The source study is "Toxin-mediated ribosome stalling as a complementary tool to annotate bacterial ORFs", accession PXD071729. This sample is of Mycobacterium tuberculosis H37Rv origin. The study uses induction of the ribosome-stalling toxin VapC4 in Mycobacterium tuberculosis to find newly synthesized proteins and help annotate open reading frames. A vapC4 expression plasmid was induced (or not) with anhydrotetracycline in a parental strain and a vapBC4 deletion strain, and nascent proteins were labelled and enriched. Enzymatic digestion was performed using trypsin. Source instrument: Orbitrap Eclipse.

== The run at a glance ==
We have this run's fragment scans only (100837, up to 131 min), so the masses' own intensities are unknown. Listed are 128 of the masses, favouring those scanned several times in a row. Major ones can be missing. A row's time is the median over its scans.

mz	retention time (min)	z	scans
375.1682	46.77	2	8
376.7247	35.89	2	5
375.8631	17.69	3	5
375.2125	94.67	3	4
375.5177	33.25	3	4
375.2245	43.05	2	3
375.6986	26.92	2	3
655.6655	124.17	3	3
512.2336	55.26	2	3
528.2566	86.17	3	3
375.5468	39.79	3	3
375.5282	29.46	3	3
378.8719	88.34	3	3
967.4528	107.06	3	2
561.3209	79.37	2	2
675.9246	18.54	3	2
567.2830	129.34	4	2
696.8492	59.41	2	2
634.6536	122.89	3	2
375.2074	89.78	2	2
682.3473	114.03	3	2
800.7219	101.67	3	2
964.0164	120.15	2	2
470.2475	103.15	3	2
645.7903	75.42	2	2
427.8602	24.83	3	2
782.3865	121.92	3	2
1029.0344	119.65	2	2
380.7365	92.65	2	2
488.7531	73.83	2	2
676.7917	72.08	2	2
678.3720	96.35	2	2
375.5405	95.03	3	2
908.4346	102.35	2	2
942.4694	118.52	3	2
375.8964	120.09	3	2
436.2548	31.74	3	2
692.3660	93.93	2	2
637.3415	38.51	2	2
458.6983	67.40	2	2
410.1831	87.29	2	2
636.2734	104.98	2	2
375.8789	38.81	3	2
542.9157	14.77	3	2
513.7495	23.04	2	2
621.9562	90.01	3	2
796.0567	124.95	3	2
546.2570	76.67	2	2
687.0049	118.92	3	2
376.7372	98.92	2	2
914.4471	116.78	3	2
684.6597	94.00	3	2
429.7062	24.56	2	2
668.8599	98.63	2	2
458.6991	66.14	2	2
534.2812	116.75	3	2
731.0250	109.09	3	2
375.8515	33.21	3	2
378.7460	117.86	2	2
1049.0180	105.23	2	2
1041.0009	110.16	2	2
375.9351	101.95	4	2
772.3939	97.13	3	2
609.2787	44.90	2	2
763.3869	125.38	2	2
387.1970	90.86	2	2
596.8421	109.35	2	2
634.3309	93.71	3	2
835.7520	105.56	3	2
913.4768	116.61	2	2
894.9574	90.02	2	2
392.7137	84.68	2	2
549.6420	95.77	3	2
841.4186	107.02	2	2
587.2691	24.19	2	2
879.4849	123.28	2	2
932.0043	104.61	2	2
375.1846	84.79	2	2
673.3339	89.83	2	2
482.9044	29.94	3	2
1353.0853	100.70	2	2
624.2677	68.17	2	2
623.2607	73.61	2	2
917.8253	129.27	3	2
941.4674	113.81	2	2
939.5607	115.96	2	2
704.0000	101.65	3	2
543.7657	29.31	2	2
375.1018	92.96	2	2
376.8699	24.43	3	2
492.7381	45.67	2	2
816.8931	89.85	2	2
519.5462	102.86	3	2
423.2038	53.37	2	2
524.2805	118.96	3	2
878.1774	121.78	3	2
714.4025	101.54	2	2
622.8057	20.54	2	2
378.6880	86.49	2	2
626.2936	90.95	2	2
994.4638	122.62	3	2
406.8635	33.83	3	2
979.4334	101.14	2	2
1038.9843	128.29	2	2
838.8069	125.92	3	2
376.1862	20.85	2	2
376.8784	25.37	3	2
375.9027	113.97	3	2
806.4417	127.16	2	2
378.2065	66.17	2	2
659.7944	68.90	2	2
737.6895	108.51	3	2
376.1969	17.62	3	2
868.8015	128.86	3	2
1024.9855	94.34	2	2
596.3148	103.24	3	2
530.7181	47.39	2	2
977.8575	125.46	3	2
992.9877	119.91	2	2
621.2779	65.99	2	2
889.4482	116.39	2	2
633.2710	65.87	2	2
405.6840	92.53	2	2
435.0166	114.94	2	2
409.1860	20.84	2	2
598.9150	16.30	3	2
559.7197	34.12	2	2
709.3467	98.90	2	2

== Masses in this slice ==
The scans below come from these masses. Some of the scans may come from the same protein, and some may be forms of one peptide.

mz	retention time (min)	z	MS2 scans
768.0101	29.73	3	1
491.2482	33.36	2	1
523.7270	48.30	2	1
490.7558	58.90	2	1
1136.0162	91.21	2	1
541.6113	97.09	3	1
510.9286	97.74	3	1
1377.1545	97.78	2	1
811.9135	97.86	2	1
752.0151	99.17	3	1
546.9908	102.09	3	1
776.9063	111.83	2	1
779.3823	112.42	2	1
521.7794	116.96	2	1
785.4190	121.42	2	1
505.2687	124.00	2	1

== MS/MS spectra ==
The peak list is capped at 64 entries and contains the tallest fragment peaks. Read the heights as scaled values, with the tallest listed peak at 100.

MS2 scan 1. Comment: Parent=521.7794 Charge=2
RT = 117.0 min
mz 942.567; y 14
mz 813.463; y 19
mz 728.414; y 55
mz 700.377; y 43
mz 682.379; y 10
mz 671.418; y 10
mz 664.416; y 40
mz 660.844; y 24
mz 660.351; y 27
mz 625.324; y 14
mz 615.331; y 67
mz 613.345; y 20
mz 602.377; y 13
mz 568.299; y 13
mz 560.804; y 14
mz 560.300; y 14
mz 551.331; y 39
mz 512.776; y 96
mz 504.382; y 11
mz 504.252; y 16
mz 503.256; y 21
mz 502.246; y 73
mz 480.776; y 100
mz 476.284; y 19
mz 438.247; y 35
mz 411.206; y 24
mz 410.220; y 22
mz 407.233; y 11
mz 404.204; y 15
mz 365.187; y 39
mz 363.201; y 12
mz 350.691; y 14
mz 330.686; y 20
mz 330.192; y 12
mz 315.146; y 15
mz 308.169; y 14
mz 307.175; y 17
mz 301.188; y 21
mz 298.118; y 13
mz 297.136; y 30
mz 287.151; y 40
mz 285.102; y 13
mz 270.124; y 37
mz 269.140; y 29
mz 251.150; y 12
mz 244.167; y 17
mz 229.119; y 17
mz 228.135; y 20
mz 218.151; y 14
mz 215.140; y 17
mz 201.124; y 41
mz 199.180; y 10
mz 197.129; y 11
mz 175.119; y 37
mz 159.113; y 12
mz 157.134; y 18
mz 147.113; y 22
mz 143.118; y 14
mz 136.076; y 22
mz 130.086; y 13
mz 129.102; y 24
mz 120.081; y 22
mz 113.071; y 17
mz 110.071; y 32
Shortlist:
* QWILHM(+15.99)AK [0.99]
Annotation: y1+ 147.113, y2+ 218.151, y3+ 365.187, y4+ 502.246, y5+ 615.331, y5++ 308.169, y6+ 728.414, b2+ 315.146, y1-H2O+ 129.102, y1-NH3+ 130.086, y2-NH3+ 201.124, y3-CH4SO+ 301.188, y4-CH4SO+ 438.247, y5-CH4SO+ 551.331, y6-CH4SO+ 664.416, b2-H2O+ 297.136, b2-NH3+ 298.118, b3-H2O+ 410.220, b3-NH3+ 411.206, b5-H2O++ 330.686, b6-H2O++ 404.204, a2+ 287.151, p-H2O++ 512.776, int LH 251.150, int HM(+15.99) 285.102, imm H 110.071

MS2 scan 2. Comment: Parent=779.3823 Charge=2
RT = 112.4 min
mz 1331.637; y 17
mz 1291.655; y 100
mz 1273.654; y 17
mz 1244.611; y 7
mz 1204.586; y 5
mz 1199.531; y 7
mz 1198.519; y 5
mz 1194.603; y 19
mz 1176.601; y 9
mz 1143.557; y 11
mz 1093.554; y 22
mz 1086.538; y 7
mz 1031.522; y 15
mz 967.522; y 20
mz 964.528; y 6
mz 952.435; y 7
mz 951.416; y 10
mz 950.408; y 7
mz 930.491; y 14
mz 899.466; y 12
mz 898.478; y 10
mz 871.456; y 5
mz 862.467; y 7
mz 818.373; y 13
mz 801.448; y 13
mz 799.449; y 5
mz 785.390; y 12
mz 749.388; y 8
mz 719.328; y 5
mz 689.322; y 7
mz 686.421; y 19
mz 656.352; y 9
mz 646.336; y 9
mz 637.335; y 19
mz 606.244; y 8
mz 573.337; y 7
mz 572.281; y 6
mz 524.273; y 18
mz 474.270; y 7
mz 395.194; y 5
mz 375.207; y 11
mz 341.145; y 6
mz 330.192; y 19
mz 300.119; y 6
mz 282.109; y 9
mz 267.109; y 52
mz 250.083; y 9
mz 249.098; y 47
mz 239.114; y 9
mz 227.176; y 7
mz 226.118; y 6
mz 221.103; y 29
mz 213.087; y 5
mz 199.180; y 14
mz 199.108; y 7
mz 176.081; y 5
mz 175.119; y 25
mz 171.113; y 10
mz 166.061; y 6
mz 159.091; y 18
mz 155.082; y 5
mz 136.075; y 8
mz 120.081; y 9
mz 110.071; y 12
Shortlist:
* EHPTYEDIVGLER [0.99]
Annotation: y1+ 175.119, y4+ 474.270, y5+ 573.337, y6+ 686.421, y7+ 801.448, y8+ 930.491, y9+ 1093.554, y10+ 1194.603, y11+ 1291.655, y11++ 646.336, b2+ 267.109, y10-H2O+ 1176.601, y11-H2O+ 1273.654, b2-H2O+ 249.098, a2+ 239.114, int GL 171.113, int PT 199.108, int PTYED 606.244, int PTYEDI 719.328, imm H 110.071, imm Y 136.075
Probably co-isolated: ILSTGGMLEAAHTTR/2 at m/z 779.41, with b2+ 227.176, y6+ 656.352, y7+ 785.390, y8+ 898.478, y10+ 1086.538, y11+ 1143.557, y12+ 1244.611, y13+ 1331.637

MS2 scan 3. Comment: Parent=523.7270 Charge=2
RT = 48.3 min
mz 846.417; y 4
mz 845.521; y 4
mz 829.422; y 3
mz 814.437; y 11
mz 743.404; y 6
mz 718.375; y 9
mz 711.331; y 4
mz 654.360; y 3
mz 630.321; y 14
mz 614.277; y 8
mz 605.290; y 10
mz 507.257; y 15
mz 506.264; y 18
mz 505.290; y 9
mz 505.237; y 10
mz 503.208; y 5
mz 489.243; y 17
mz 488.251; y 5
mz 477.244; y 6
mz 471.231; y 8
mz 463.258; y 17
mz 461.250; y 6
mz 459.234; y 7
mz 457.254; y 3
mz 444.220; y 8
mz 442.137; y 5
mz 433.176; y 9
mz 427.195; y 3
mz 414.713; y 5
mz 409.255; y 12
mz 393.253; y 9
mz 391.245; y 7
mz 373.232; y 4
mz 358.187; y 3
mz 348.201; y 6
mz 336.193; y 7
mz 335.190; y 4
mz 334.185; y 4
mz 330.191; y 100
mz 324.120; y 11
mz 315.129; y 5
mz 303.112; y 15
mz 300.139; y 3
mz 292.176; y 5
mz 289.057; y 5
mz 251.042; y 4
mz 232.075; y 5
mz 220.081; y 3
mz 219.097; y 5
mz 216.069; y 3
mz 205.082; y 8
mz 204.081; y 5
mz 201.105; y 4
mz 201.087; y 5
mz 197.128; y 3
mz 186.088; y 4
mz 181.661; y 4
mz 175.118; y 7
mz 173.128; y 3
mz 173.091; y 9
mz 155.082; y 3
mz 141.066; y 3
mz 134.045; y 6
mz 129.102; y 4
Shortlist:
* ANEVEAPMAD [0.80]
* another sequence or form [0.20]
Annotation: y1+ 134.045, y2+ 205.082, y4+ 433.176, b2+ 186.088, b3+ 315.129, b6+ 614.277, b7+ 711.331

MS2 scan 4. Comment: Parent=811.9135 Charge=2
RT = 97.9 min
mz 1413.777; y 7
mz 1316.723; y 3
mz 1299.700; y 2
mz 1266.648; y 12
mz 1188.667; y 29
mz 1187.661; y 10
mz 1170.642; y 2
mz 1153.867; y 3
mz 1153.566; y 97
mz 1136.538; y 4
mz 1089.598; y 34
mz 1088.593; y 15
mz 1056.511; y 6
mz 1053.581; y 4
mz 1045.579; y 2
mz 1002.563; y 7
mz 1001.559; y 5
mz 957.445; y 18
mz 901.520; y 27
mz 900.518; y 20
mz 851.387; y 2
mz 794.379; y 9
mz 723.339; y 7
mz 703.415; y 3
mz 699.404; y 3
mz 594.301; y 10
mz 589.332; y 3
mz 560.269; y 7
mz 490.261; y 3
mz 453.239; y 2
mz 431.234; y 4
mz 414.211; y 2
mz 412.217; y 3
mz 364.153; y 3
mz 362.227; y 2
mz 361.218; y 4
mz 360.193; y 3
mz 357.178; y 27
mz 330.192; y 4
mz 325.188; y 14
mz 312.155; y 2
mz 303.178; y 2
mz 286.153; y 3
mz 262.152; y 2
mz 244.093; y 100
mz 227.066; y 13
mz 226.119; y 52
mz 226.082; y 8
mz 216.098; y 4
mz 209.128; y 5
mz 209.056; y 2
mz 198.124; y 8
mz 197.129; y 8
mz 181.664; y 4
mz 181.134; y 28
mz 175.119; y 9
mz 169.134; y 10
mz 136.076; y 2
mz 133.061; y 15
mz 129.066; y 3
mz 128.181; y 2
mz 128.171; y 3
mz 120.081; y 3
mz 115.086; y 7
Shortlist:
* DQILPVYAEYQQR [0.99]
Annotation: y1+ 175.119, y2+ 303.178, y3+ 431.234, y4+ 594.301, y5+ 723.339, y6+ 794.379, y7+ 957.445, y8+ 1056.511, y9+ 1153.566, y10+ 1266.648, b2+ 244.093, b3+ 357.178, y2-NH3+ 286.153, y3-NH3+ 414.211, y9-NH3+ 1136.538, b2-H2O+ 226.082, b2-NH3+ 227.066, b4-NH3+ 453.239, a2+ 216.098, int PV-CO 169.134, int PV 197.129, int PVY 360.193, int YAE 364.153, int PVYAE 560.269, imm Y 136.076

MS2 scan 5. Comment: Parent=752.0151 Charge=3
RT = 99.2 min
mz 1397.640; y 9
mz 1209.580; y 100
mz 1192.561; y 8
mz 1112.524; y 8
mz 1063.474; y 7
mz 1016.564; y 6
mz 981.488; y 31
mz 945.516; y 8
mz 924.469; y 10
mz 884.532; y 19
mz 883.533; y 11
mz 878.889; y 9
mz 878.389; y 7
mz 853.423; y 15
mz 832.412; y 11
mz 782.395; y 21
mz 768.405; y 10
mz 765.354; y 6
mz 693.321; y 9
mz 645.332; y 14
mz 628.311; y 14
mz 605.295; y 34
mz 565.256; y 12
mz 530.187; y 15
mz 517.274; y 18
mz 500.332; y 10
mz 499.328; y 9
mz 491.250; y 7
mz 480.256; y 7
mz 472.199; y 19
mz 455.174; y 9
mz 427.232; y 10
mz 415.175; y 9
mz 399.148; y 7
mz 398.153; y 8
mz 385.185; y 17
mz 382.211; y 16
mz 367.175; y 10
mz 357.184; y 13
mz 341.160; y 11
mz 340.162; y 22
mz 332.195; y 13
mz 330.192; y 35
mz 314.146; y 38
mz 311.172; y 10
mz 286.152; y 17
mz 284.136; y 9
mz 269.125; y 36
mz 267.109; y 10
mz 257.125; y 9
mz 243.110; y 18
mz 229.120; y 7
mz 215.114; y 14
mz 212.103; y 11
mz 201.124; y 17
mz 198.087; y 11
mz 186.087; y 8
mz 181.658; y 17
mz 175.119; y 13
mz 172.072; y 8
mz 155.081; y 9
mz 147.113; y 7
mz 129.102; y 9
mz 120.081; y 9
Shortlist:
* AGGGAALGGGGMGMPMGAAHQGQGGAK [0.99]
Annotation: y1+ 147.113, y4+ 332.195, y6+ 517.274, y7+ 645.332, y8+ 782.395, y9+ 853.423, y10+ 924.469, y11+ 981.488, y11++ 491.250, y12+ 1112.524, y13+ 1209.580, y13++ 605.295, y15+ 1397.640, y20++ 878.889, y25++ 1063.474, b3+ 186.087, b4+ 243.110, b5+ 314.146, b6+ 385.185, y1-H2O+ 129.102, y2-NH3+ 201.124, y7-NH3+ 628.311, y8-NH3+ 765.354, y13-NH3+ 1192.561, b6-H2O+ 367.175, b7-H2O+ 480.256, a4+ 215.114, a5+ 286.152, int GGG 172.072, int GGAA 257.125, int PMGAAH 565.256

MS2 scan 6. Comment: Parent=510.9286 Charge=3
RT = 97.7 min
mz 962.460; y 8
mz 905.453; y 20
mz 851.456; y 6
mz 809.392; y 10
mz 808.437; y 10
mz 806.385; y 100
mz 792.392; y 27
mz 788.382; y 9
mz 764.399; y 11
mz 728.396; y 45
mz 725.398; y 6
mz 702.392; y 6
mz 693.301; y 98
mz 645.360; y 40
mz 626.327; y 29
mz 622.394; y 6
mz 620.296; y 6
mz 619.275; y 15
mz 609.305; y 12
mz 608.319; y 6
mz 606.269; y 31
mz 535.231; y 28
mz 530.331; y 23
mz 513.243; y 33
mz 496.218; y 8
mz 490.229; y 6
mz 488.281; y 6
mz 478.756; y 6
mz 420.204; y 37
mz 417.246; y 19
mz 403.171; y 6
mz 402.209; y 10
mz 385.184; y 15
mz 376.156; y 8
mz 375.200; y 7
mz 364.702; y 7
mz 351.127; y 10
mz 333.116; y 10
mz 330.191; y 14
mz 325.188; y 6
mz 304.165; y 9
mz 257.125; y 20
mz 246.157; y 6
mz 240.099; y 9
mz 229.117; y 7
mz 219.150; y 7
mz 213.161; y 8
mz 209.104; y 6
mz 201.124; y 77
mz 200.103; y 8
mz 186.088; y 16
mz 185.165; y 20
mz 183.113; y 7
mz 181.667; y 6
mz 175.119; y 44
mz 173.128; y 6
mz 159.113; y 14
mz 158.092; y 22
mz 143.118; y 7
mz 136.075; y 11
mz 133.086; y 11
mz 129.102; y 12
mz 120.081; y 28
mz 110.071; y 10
Shortlist:
* NAAQQLVLSADNMR [0.99]
Annotation: y1+ 175.119, y3+ 420.204, y4+ 535.231, y5+ 606.269, y6+ 693.301, y7+ 806.385, y8+ 905.453, b2+ 186.088, b3+ 257.125, b4+ 385.184, b5+ 513.243, b6+ 626.327, b7+ 725.398, y7-H2O+ 788.382, b3-NH3+ 240.099, b5-NH3+ 496.218, b6-H2O+ 608.319, b6-NH3+ 609.305, a2+ 158.092, int LS-CO 173.128, int LS-H2O 183.113, int LV-CO 185.165, int AQ 200.103, int LS 201.124, int LV 213.161
Probably co-isolated: DIM(+15.99)DLLER/2 at m/z 510.76, with b2+ 229.117, y2+ 304.165, b3+ 376.156, y3+ 417.246, y4+ 530.331, y5+ 645.360, y6+ 792.392

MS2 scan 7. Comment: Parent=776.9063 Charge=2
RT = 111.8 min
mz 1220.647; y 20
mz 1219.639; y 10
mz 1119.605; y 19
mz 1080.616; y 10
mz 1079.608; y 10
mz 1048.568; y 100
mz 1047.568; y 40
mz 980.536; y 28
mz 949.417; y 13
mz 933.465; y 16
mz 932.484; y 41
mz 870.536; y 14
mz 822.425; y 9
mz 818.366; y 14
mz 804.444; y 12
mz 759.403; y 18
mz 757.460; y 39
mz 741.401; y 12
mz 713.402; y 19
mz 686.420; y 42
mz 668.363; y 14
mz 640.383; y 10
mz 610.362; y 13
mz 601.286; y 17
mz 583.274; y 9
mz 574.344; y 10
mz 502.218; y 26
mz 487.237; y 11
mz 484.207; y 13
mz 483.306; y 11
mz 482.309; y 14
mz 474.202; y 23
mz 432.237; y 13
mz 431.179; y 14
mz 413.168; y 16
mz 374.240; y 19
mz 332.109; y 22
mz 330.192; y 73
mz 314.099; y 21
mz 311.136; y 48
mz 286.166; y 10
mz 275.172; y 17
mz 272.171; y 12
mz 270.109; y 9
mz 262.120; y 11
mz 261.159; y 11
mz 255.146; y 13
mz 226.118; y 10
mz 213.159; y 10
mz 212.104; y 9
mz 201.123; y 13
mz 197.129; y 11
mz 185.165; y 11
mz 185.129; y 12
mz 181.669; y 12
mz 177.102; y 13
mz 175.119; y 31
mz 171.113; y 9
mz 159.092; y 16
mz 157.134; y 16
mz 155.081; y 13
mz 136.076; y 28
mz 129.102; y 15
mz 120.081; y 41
Shortlist:
* (-17.03)-QAQYVAQLHVWAR [0.70]
* GFGATAPFYGTPLPR picked at isotope +1 [0.05]
* another sequence or form [0.25]
Different peptides fit this precursor.
Annotation for the first candidate: y1+ 175.119, y3+ 432.237, y5+ 668.363, y8+ 980.536, y9+ 1079.608, b3+ 311.136, b4+ 474.202, a2+ 155.081, imm Y 136.076, imm W 159.092, y9+ 13C 1080.616

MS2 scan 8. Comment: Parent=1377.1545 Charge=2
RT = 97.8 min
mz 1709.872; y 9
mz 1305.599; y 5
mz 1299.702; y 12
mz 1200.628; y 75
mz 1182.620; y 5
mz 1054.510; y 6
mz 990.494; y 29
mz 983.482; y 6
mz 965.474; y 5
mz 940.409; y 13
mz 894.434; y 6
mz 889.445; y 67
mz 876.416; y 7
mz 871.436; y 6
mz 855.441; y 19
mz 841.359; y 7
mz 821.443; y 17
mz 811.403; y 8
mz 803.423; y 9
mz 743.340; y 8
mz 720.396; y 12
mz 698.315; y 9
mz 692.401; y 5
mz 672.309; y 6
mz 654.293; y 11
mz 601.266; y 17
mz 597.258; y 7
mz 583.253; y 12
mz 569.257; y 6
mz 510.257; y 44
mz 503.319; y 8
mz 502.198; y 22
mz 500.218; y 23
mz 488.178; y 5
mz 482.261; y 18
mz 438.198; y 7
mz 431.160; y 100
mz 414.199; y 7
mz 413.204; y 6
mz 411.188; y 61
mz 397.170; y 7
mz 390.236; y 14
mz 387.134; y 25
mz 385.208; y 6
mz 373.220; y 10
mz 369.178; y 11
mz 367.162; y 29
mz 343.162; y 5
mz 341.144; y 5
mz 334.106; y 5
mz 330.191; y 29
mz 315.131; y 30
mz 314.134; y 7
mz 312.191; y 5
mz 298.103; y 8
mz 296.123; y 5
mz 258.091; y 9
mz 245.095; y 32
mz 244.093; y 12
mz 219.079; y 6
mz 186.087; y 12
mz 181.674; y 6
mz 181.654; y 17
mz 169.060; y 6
Shortlist:
* ANEVEAPM(+15.99)ADPPTDVPITPC(+57.02)ELTAAK [0.90]
Annotation: y4+ 390.236, y5+ 503.319, y8+ 889.445, y9+ 990.494, y11+ 1200.628, y12+ 1299.702, y16+ 1709.872, y16++ 855.441, b2+ 186.087, b3+ 315.131, b4+ 414.199, y8-H2O+ 871.436, y11-H2O+ 1182.620, b2-NH3+ 169.060, b3-NH3+ 298.103, b4-NH3+ 397.170, b6-NH3+ 597.258, int PTD-H2O 296.123, int PIT 312.191, int PTD 314.134, int M(+15.99)AD 334.106, int NEV 343.162, int PC(+57.02)E 387.134, int DPPT 411.188, int PTDV 413.204, int PM(+15.99)AD 431.160, int TPC(+57.02)E 488.178, int PC(+57.02)EL 500.218, int PPTDV 510.257, int PC(+57.02)ELT 601.266, int PITPC(+57.02)E 698.315

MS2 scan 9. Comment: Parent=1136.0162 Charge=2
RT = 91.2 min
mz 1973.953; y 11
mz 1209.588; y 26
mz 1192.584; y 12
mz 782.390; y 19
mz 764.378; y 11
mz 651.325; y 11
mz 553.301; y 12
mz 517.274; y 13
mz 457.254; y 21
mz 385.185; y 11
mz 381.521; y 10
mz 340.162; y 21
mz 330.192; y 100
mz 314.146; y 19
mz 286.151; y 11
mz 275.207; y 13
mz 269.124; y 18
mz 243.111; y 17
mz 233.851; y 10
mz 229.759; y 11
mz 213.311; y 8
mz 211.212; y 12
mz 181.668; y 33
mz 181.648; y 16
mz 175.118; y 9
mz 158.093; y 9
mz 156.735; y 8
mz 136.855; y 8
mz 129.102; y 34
Shortlist:
* AGGGAALGGGGMGM(+15.99)PMGAAHQGQGGAK picked at isotope +1 [0.30]
* AGGGAALGGGGM(+15.99)GMPMGAAHQGQGGAK picked at isotope +1 [0.25]
* another sequence or form [0.45]
Same sequence; the site is what is uncertain.
Annotation for the first candidate: y6+ 517.274, y8+ 782.390, y13+ 1209.588, b4+ 243.111, b5+ 314.146, b6+ 385.185, y1-H2O+ 129.102, b10-H2O+ 651.325, a3+ 158.093, a5+ 286.151

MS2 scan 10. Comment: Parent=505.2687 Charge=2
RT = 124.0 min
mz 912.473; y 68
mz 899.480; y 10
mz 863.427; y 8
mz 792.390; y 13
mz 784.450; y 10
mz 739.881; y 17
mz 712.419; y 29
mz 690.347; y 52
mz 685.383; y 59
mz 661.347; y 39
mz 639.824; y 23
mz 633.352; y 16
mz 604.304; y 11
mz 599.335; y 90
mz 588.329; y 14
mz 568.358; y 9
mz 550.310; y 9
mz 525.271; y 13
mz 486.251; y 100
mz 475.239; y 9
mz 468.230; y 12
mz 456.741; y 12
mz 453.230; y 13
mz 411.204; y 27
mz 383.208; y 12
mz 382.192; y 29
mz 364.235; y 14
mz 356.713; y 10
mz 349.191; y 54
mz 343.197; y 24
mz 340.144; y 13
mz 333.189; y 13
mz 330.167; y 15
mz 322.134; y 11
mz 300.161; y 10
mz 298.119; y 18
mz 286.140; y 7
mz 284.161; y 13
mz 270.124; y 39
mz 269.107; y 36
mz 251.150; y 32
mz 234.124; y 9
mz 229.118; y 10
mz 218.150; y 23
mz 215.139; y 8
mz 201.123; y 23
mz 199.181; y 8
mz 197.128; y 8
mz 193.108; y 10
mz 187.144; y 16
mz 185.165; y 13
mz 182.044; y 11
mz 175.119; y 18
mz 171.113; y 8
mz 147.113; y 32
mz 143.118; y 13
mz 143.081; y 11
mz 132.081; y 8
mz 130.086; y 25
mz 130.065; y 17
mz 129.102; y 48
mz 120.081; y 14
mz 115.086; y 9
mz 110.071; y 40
Shortlist:
* (-17.03)-QWILHMAK [0.99]
Annotation: y1+ 147.113, y2+ 218.150, y3+ 349.191, y4+ 486.251, y5+ 599.335, y6+ 712.419, y6++ 356.713, b2+ 298.119, b3+ 411.204, b5+ 661.347, b6+ 792.390, b7+ 863.427, y1-H2O+ 129.102, y1-NH3+ 130.086, y2-NH3+ 201.123, a2+ 270.124, a3+ 383.208, a5+ 633.352, int LH 251.150, int HM 269.107, int HMA 340.144, int ILH 364.235, int LHM 382.192, int LHMA 453.230, imm H 110.071

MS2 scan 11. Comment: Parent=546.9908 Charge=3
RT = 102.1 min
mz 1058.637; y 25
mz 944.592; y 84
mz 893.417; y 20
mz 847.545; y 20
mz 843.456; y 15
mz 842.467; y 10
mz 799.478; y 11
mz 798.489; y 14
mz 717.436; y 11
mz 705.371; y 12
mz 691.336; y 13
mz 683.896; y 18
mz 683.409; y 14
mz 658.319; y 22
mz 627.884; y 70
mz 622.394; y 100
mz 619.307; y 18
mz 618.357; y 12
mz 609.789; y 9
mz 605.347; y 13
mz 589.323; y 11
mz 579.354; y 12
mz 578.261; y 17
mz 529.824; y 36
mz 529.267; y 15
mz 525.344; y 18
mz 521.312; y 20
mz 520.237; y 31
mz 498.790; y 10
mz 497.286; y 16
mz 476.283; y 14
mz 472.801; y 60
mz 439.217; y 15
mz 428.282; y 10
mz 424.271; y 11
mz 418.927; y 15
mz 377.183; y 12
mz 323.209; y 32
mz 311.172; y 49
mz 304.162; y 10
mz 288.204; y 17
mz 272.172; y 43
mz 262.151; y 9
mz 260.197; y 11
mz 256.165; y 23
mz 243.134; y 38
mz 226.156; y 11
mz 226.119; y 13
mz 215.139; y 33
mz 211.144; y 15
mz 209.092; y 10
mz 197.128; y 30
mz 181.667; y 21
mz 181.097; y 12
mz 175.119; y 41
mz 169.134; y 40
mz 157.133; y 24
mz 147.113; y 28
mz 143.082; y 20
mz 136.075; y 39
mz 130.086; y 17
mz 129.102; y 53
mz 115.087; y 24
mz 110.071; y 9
Shortlist:
* AALEPVNPPKPPPAIK [0.99]
Annotation: y1+ 147.113, y2+ 260.197, y4+ 428.282, y5+ 525.344, y6+ 622.394, y8+ 847.545, y8++ 424.271, y9+ 944.592, y9++ 472.801, y10+ 1058.637, y10++ 529.824, y11++ 579.354, y12++ 627.884, b2+ 143.082, b3+ 256.165, y1-H2O+ 129.102, y1-NH3+ 130.086, y10-NH3++ 521.312, y13-NH3++ 683.896, a2+ 115.087, int PV-CO 169.134, int PV 197.128, int LE-CO 215.139, int PK 226.156, int LE 243.134, int PVN 311.172, int PPK 323.209

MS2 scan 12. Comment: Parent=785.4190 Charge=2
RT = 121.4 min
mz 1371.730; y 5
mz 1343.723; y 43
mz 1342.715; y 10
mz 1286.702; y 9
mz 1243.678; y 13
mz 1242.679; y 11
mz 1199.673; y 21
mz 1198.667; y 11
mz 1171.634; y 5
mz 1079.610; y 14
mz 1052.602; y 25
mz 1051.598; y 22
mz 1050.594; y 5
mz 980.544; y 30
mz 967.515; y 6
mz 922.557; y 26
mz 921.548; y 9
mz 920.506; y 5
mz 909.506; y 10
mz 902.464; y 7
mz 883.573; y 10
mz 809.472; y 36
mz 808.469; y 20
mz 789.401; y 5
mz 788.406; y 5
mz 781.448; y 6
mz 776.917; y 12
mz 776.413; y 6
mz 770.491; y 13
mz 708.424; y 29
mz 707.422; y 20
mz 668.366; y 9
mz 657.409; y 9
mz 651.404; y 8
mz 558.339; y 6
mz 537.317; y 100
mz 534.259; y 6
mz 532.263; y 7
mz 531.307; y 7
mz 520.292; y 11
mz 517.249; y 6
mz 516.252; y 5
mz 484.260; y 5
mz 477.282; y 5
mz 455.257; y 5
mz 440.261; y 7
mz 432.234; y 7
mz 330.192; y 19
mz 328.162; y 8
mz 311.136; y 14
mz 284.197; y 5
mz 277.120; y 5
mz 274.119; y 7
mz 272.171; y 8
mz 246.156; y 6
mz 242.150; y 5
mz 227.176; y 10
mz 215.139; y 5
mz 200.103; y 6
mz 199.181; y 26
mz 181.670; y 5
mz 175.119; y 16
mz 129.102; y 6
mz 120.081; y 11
Shortlist:
* QAQYVAQLHVWAR [0.99]
Annotation: y1+ 175.119, y2+ 246.156, y3+ 432.234, y4+ 531.307, y5+ 668.366, y6+ 781.448, y7+ 909.506, y7++ 455.257, y8+ 980.544, y9+ 1079.610, y10+ 1242.679, b2+ 200.103, b3+ 328.162, b3-NH3+ 311.136, p-H2O++ 776.413, y10+ 13C 1243.678
Probably co-isolated: LLGSFELTGIPPAPR/2 at m/z 784.45, with b2+ 227.176, y2+ 272.171, b3+ 284.197, y4+ 440.261, y5+ 537.317, y7+ 707.422, y8+ 808.469, y9+ 921.548, y10+ 1050.594

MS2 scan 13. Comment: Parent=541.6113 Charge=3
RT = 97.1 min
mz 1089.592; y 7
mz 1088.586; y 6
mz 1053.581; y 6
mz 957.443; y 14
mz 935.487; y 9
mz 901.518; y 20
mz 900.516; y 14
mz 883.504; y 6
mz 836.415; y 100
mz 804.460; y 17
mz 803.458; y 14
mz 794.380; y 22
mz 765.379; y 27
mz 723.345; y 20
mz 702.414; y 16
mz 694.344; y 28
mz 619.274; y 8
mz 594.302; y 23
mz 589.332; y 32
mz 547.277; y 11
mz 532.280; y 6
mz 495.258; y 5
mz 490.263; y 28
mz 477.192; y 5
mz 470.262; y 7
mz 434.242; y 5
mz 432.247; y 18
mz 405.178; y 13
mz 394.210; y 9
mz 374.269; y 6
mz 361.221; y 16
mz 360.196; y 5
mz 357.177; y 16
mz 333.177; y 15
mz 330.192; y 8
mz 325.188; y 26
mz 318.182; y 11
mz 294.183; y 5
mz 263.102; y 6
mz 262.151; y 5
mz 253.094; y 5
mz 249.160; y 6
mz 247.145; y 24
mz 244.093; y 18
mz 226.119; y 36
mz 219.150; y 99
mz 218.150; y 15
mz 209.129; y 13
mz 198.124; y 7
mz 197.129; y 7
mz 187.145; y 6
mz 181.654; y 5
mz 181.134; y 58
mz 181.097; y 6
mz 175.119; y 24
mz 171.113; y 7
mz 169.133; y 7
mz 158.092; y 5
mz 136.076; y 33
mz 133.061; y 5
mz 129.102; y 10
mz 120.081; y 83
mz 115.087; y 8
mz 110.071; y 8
Same neutral mass as scan 4, in a different charge state. The peaks in common include scan 4's b2+, b3+, y1+, y4+, y5+, y6+ and y7+.
Shortlist:
* DQILPVYAEYQQR [0.99]
Annotation: y1+ 175.119, y4+ 594.302, y5+ 723.345, y6+ 794.380, y7+ 957.443, b2+ 244.093, b3+ 357.177, b4+ 470.262, y1-NH3+ 158.092, imm Y 136.076
Probably co-isolated: FVAAFDVDAK/2 at m/z 541.78, with y2+ 218.150, b2+ 247.145, b3+ 318.182, y3+ 333.177, y4+ 432.247, y5+ 547.277, y6+ 694.344, y7+ 765.379, y8+ 836.415, y9+ 935.487

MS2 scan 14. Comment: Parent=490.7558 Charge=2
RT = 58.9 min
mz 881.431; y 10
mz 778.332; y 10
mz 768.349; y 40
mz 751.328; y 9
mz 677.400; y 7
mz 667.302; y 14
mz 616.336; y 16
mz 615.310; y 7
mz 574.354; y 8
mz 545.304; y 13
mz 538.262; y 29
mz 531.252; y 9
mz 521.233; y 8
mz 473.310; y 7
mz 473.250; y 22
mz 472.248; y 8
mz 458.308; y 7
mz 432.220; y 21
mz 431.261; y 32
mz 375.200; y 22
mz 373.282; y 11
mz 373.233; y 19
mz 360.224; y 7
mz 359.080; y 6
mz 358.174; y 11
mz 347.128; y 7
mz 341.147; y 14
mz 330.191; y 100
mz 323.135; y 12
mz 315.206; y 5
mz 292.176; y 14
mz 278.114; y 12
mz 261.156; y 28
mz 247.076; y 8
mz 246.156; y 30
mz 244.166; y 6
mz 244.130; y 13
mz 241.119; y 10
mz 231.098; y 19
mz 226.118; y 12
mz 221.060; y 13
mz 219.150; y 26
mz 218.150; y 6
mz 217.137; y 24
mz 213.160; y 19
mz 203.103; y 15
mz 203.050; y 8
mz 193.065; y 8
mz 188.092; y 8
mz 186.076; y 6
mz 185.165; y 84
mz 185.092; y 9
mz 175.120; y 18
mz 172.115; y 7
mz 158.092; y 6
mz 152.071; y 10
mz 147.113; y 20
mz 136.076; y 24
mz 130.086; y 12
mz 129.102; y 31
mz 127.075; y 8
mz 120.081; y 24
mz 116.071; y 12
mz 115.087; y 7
Shortlist:
* VLTEYNNK [0.99]
Annotation: y1+ 147.113, y2+ 261.156, y3+ 375.200, y4+ 538.262, y5+ 667.302, y6+ 768.349, y7+ 881.431, b2+ 213.160, y1-H2O+ 129.102, y1-NH3+ 130.086, y2-NH3+ 244.130, y3-NH3+ 358.174, y4-NH3+ 521.233, y6-NH3+ 751.328, y7-H2O++ 432.220, a2+ 185.165, imm Y 136.076

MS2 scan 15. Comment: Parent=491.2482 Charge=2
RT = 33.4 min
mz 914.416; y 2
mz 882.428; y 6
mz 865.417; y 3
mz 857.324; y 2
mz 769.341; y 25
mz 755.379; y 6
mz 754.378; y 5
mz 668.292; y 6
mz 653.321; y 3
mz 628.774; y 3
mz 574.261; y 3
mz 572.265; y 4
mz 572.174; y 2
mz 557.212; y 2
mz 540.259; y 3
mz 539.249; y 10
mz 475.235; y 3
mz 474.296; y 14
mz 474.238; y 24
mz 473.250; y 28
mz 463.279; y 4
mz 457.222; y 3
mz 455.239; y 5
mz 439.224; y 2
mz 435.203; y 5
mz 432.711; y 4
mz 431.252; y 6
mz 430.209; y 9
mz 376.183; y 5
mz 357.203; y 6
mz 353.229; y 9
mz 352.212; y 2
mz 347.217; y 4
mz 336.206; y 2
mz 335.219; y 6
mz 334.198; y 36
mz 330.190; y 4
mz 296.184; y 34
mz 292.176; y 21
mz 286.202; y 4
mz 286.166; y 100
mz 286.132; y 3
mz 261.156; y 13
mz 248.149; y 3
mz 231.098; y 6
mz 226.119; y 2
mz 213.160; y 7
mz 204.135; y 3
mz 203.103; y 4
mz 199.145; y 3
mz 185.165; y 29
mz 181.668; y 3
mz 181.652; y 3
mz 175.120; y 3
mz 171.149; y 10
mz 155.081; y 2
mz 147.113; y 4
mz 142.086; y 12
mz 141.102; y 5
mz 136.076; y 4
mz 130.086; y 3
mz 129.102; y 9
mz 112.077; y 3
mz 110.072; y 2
Compared with scan 14, the neutral mass is about 0.98 Da heavier. Shared peaks include that scan's b2+, y1+ and y2+. Shifted by that mass: scan 14's y3+ to 376.183, y4+ to 539.249, y5+ to 668.292, y6+ to 769.341, y7+ to 882.428.
Shortlist:
* VLTEYN(+0.98)NK [0.95]
Annotation: y1+ 147.113, y2+ 261.156, y3+ 376.183, y4+ 539.249, y5+ 668.292, y6+ 769.341, y7+ 882.428, b2+ 213.160, y1-H2O+ 129.102, y1-NH3+ 130.086, y7-H2O++ 432.711, a2+ 185.165, imm Y 136.076

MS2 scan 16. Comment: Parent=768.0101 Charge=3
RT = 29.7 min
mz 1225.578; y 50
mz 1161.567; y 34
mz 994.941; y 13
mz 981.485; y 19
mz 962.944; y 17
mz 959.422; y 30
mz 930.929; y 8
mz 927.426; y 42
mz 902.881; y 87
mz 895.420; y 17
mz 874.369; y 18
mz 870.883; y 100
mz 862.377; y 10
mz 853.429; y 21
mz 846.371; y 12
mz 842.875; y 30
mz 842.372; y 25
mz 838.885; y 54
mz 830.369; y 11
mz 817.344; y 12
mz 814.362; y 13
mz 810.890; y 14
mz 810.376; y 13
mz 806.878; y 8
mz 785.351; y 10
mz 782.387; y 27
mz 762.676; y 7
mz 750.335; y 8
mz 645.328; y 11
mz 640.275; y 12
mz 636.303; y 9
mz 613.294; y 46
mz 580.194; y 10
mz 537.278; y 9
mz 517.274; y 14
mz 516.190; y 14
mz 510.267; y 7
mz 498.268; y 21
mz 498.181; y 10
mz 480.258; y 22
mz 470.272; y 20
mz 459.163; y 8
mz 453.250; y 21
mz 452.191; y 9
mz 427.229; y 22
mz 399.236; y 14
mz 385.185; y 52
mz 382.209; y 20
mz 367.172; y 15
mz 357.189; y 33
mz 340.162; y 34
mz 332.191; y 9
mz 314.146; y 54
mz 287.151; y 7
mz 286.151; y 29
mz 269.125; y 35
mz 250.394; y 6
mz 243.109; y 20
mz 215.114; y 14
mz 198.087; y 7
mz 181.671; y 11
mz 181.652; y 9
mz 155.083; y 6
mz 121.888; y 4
Against scan 5, the neutral mass is about 47.99 Da heavier. Shared peaks include scan 5's b5+, b6+, y4+, y6+, y7+, y8+, y9+ and y11+. Shifted by that mass, divided by the ion's charge: that scan's y20++ to 902.881.
Shortlist:
* AGGGAALGGGGM(+31.99)GMPM(+15.99)GAAHQGQGGAK [0.50]
* AGGGAALGGGGMGM(+31.99)PM(+15.99)GAAHQGQGGAK [0.35]
Same sequence; the site is what is uncertain.
Annotation for the first candidate: y4+ 332.191, y6+ 517.274, y7+ 645.328, y8+ 782.387, y9+ 853.429, y11+ 981.485, y13+ 1225.578, y13++ 613.294, y17++ 817.344, y19++ 874.369, y20++ 902.881, y21++ 959.422, y22++ 994.941, b4+ 243.109, b5+ 314.146, b6+ 385.185, b7+ 498.268, y17-CH4SO++ 785.351, y19-CH4SO++ 842.372, y20-CH4SO++ 870.883, y21-CH4SO++ 927.426, y22-CH4SO++ 962.944, b6-H2O+ 367.172, b7-H2O+ 480.258, b8-H2O+ 537.278, a4+ 215.114, a5+ 286.151, a6+ 357.189, a7+ 470.272, y19-CH4SO++ 13C 842.875

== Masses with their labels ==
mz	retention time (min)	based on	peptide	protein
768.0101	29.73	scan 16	AGGGAALGGGGM(+31.99)GMPM(+15.99)GAAHQGQGGAK (site uncertain)	espB
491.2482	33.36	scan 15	VLTEYN(+0.98)NK	espB
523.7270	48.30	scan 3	ANEVEAPMAD (uncertain)	espB, if the peptide is right
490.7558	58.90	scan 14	VLTEYNNK	espB
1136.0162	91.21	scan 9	AGGGAALGGGGMGM(+15.99)PMGAAHQGQGGAK picked at isotope +1 (only a guess)	espB, if the peptide is right
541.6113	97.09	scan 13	DQILPVYAEYQQR	espB
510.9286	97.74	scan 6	NAAQQLVLSADNMR	espB
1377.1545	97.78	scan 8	ANEVEAPM(+15.99)ADPPTDVPITPC(+57.02)ELTAAK	espB
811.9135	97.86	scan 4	DQILPVYAEYQQR	espB
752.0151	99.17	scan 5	AGGGAALGGGGMGMPMGAAHQGQGGAK	espB
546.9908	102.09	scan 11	AALEPVNPPKPPPAIK	espB
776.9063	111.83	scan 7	(-17.03)-QAQYVAQLHVWAR (uncertain)	espB, if the peptide is right
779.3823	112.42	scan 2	EHPTYEDIVGLER	espB
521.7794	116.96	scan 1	QWILHM(+15.99)AK	espB
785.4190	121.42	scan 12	QAQYVAQLHVWAR	espB
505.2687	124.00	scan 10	(-17.03)-QWILHMAK	espB

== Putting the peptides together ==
- Scans 1, 2, 4, 5, 6, 8, 10, 11, 12, 13, 14, 15 and 16: 9 peptides of ESX-1 secretion-associated protein EspB (espB, P9WJD9). These scans cover residues 18-57, 193-200, 208-220, 222-234, 244-256, 260-283 and 399-425 of its 460 residues. Scans 3, 7 and 9 may belong here too.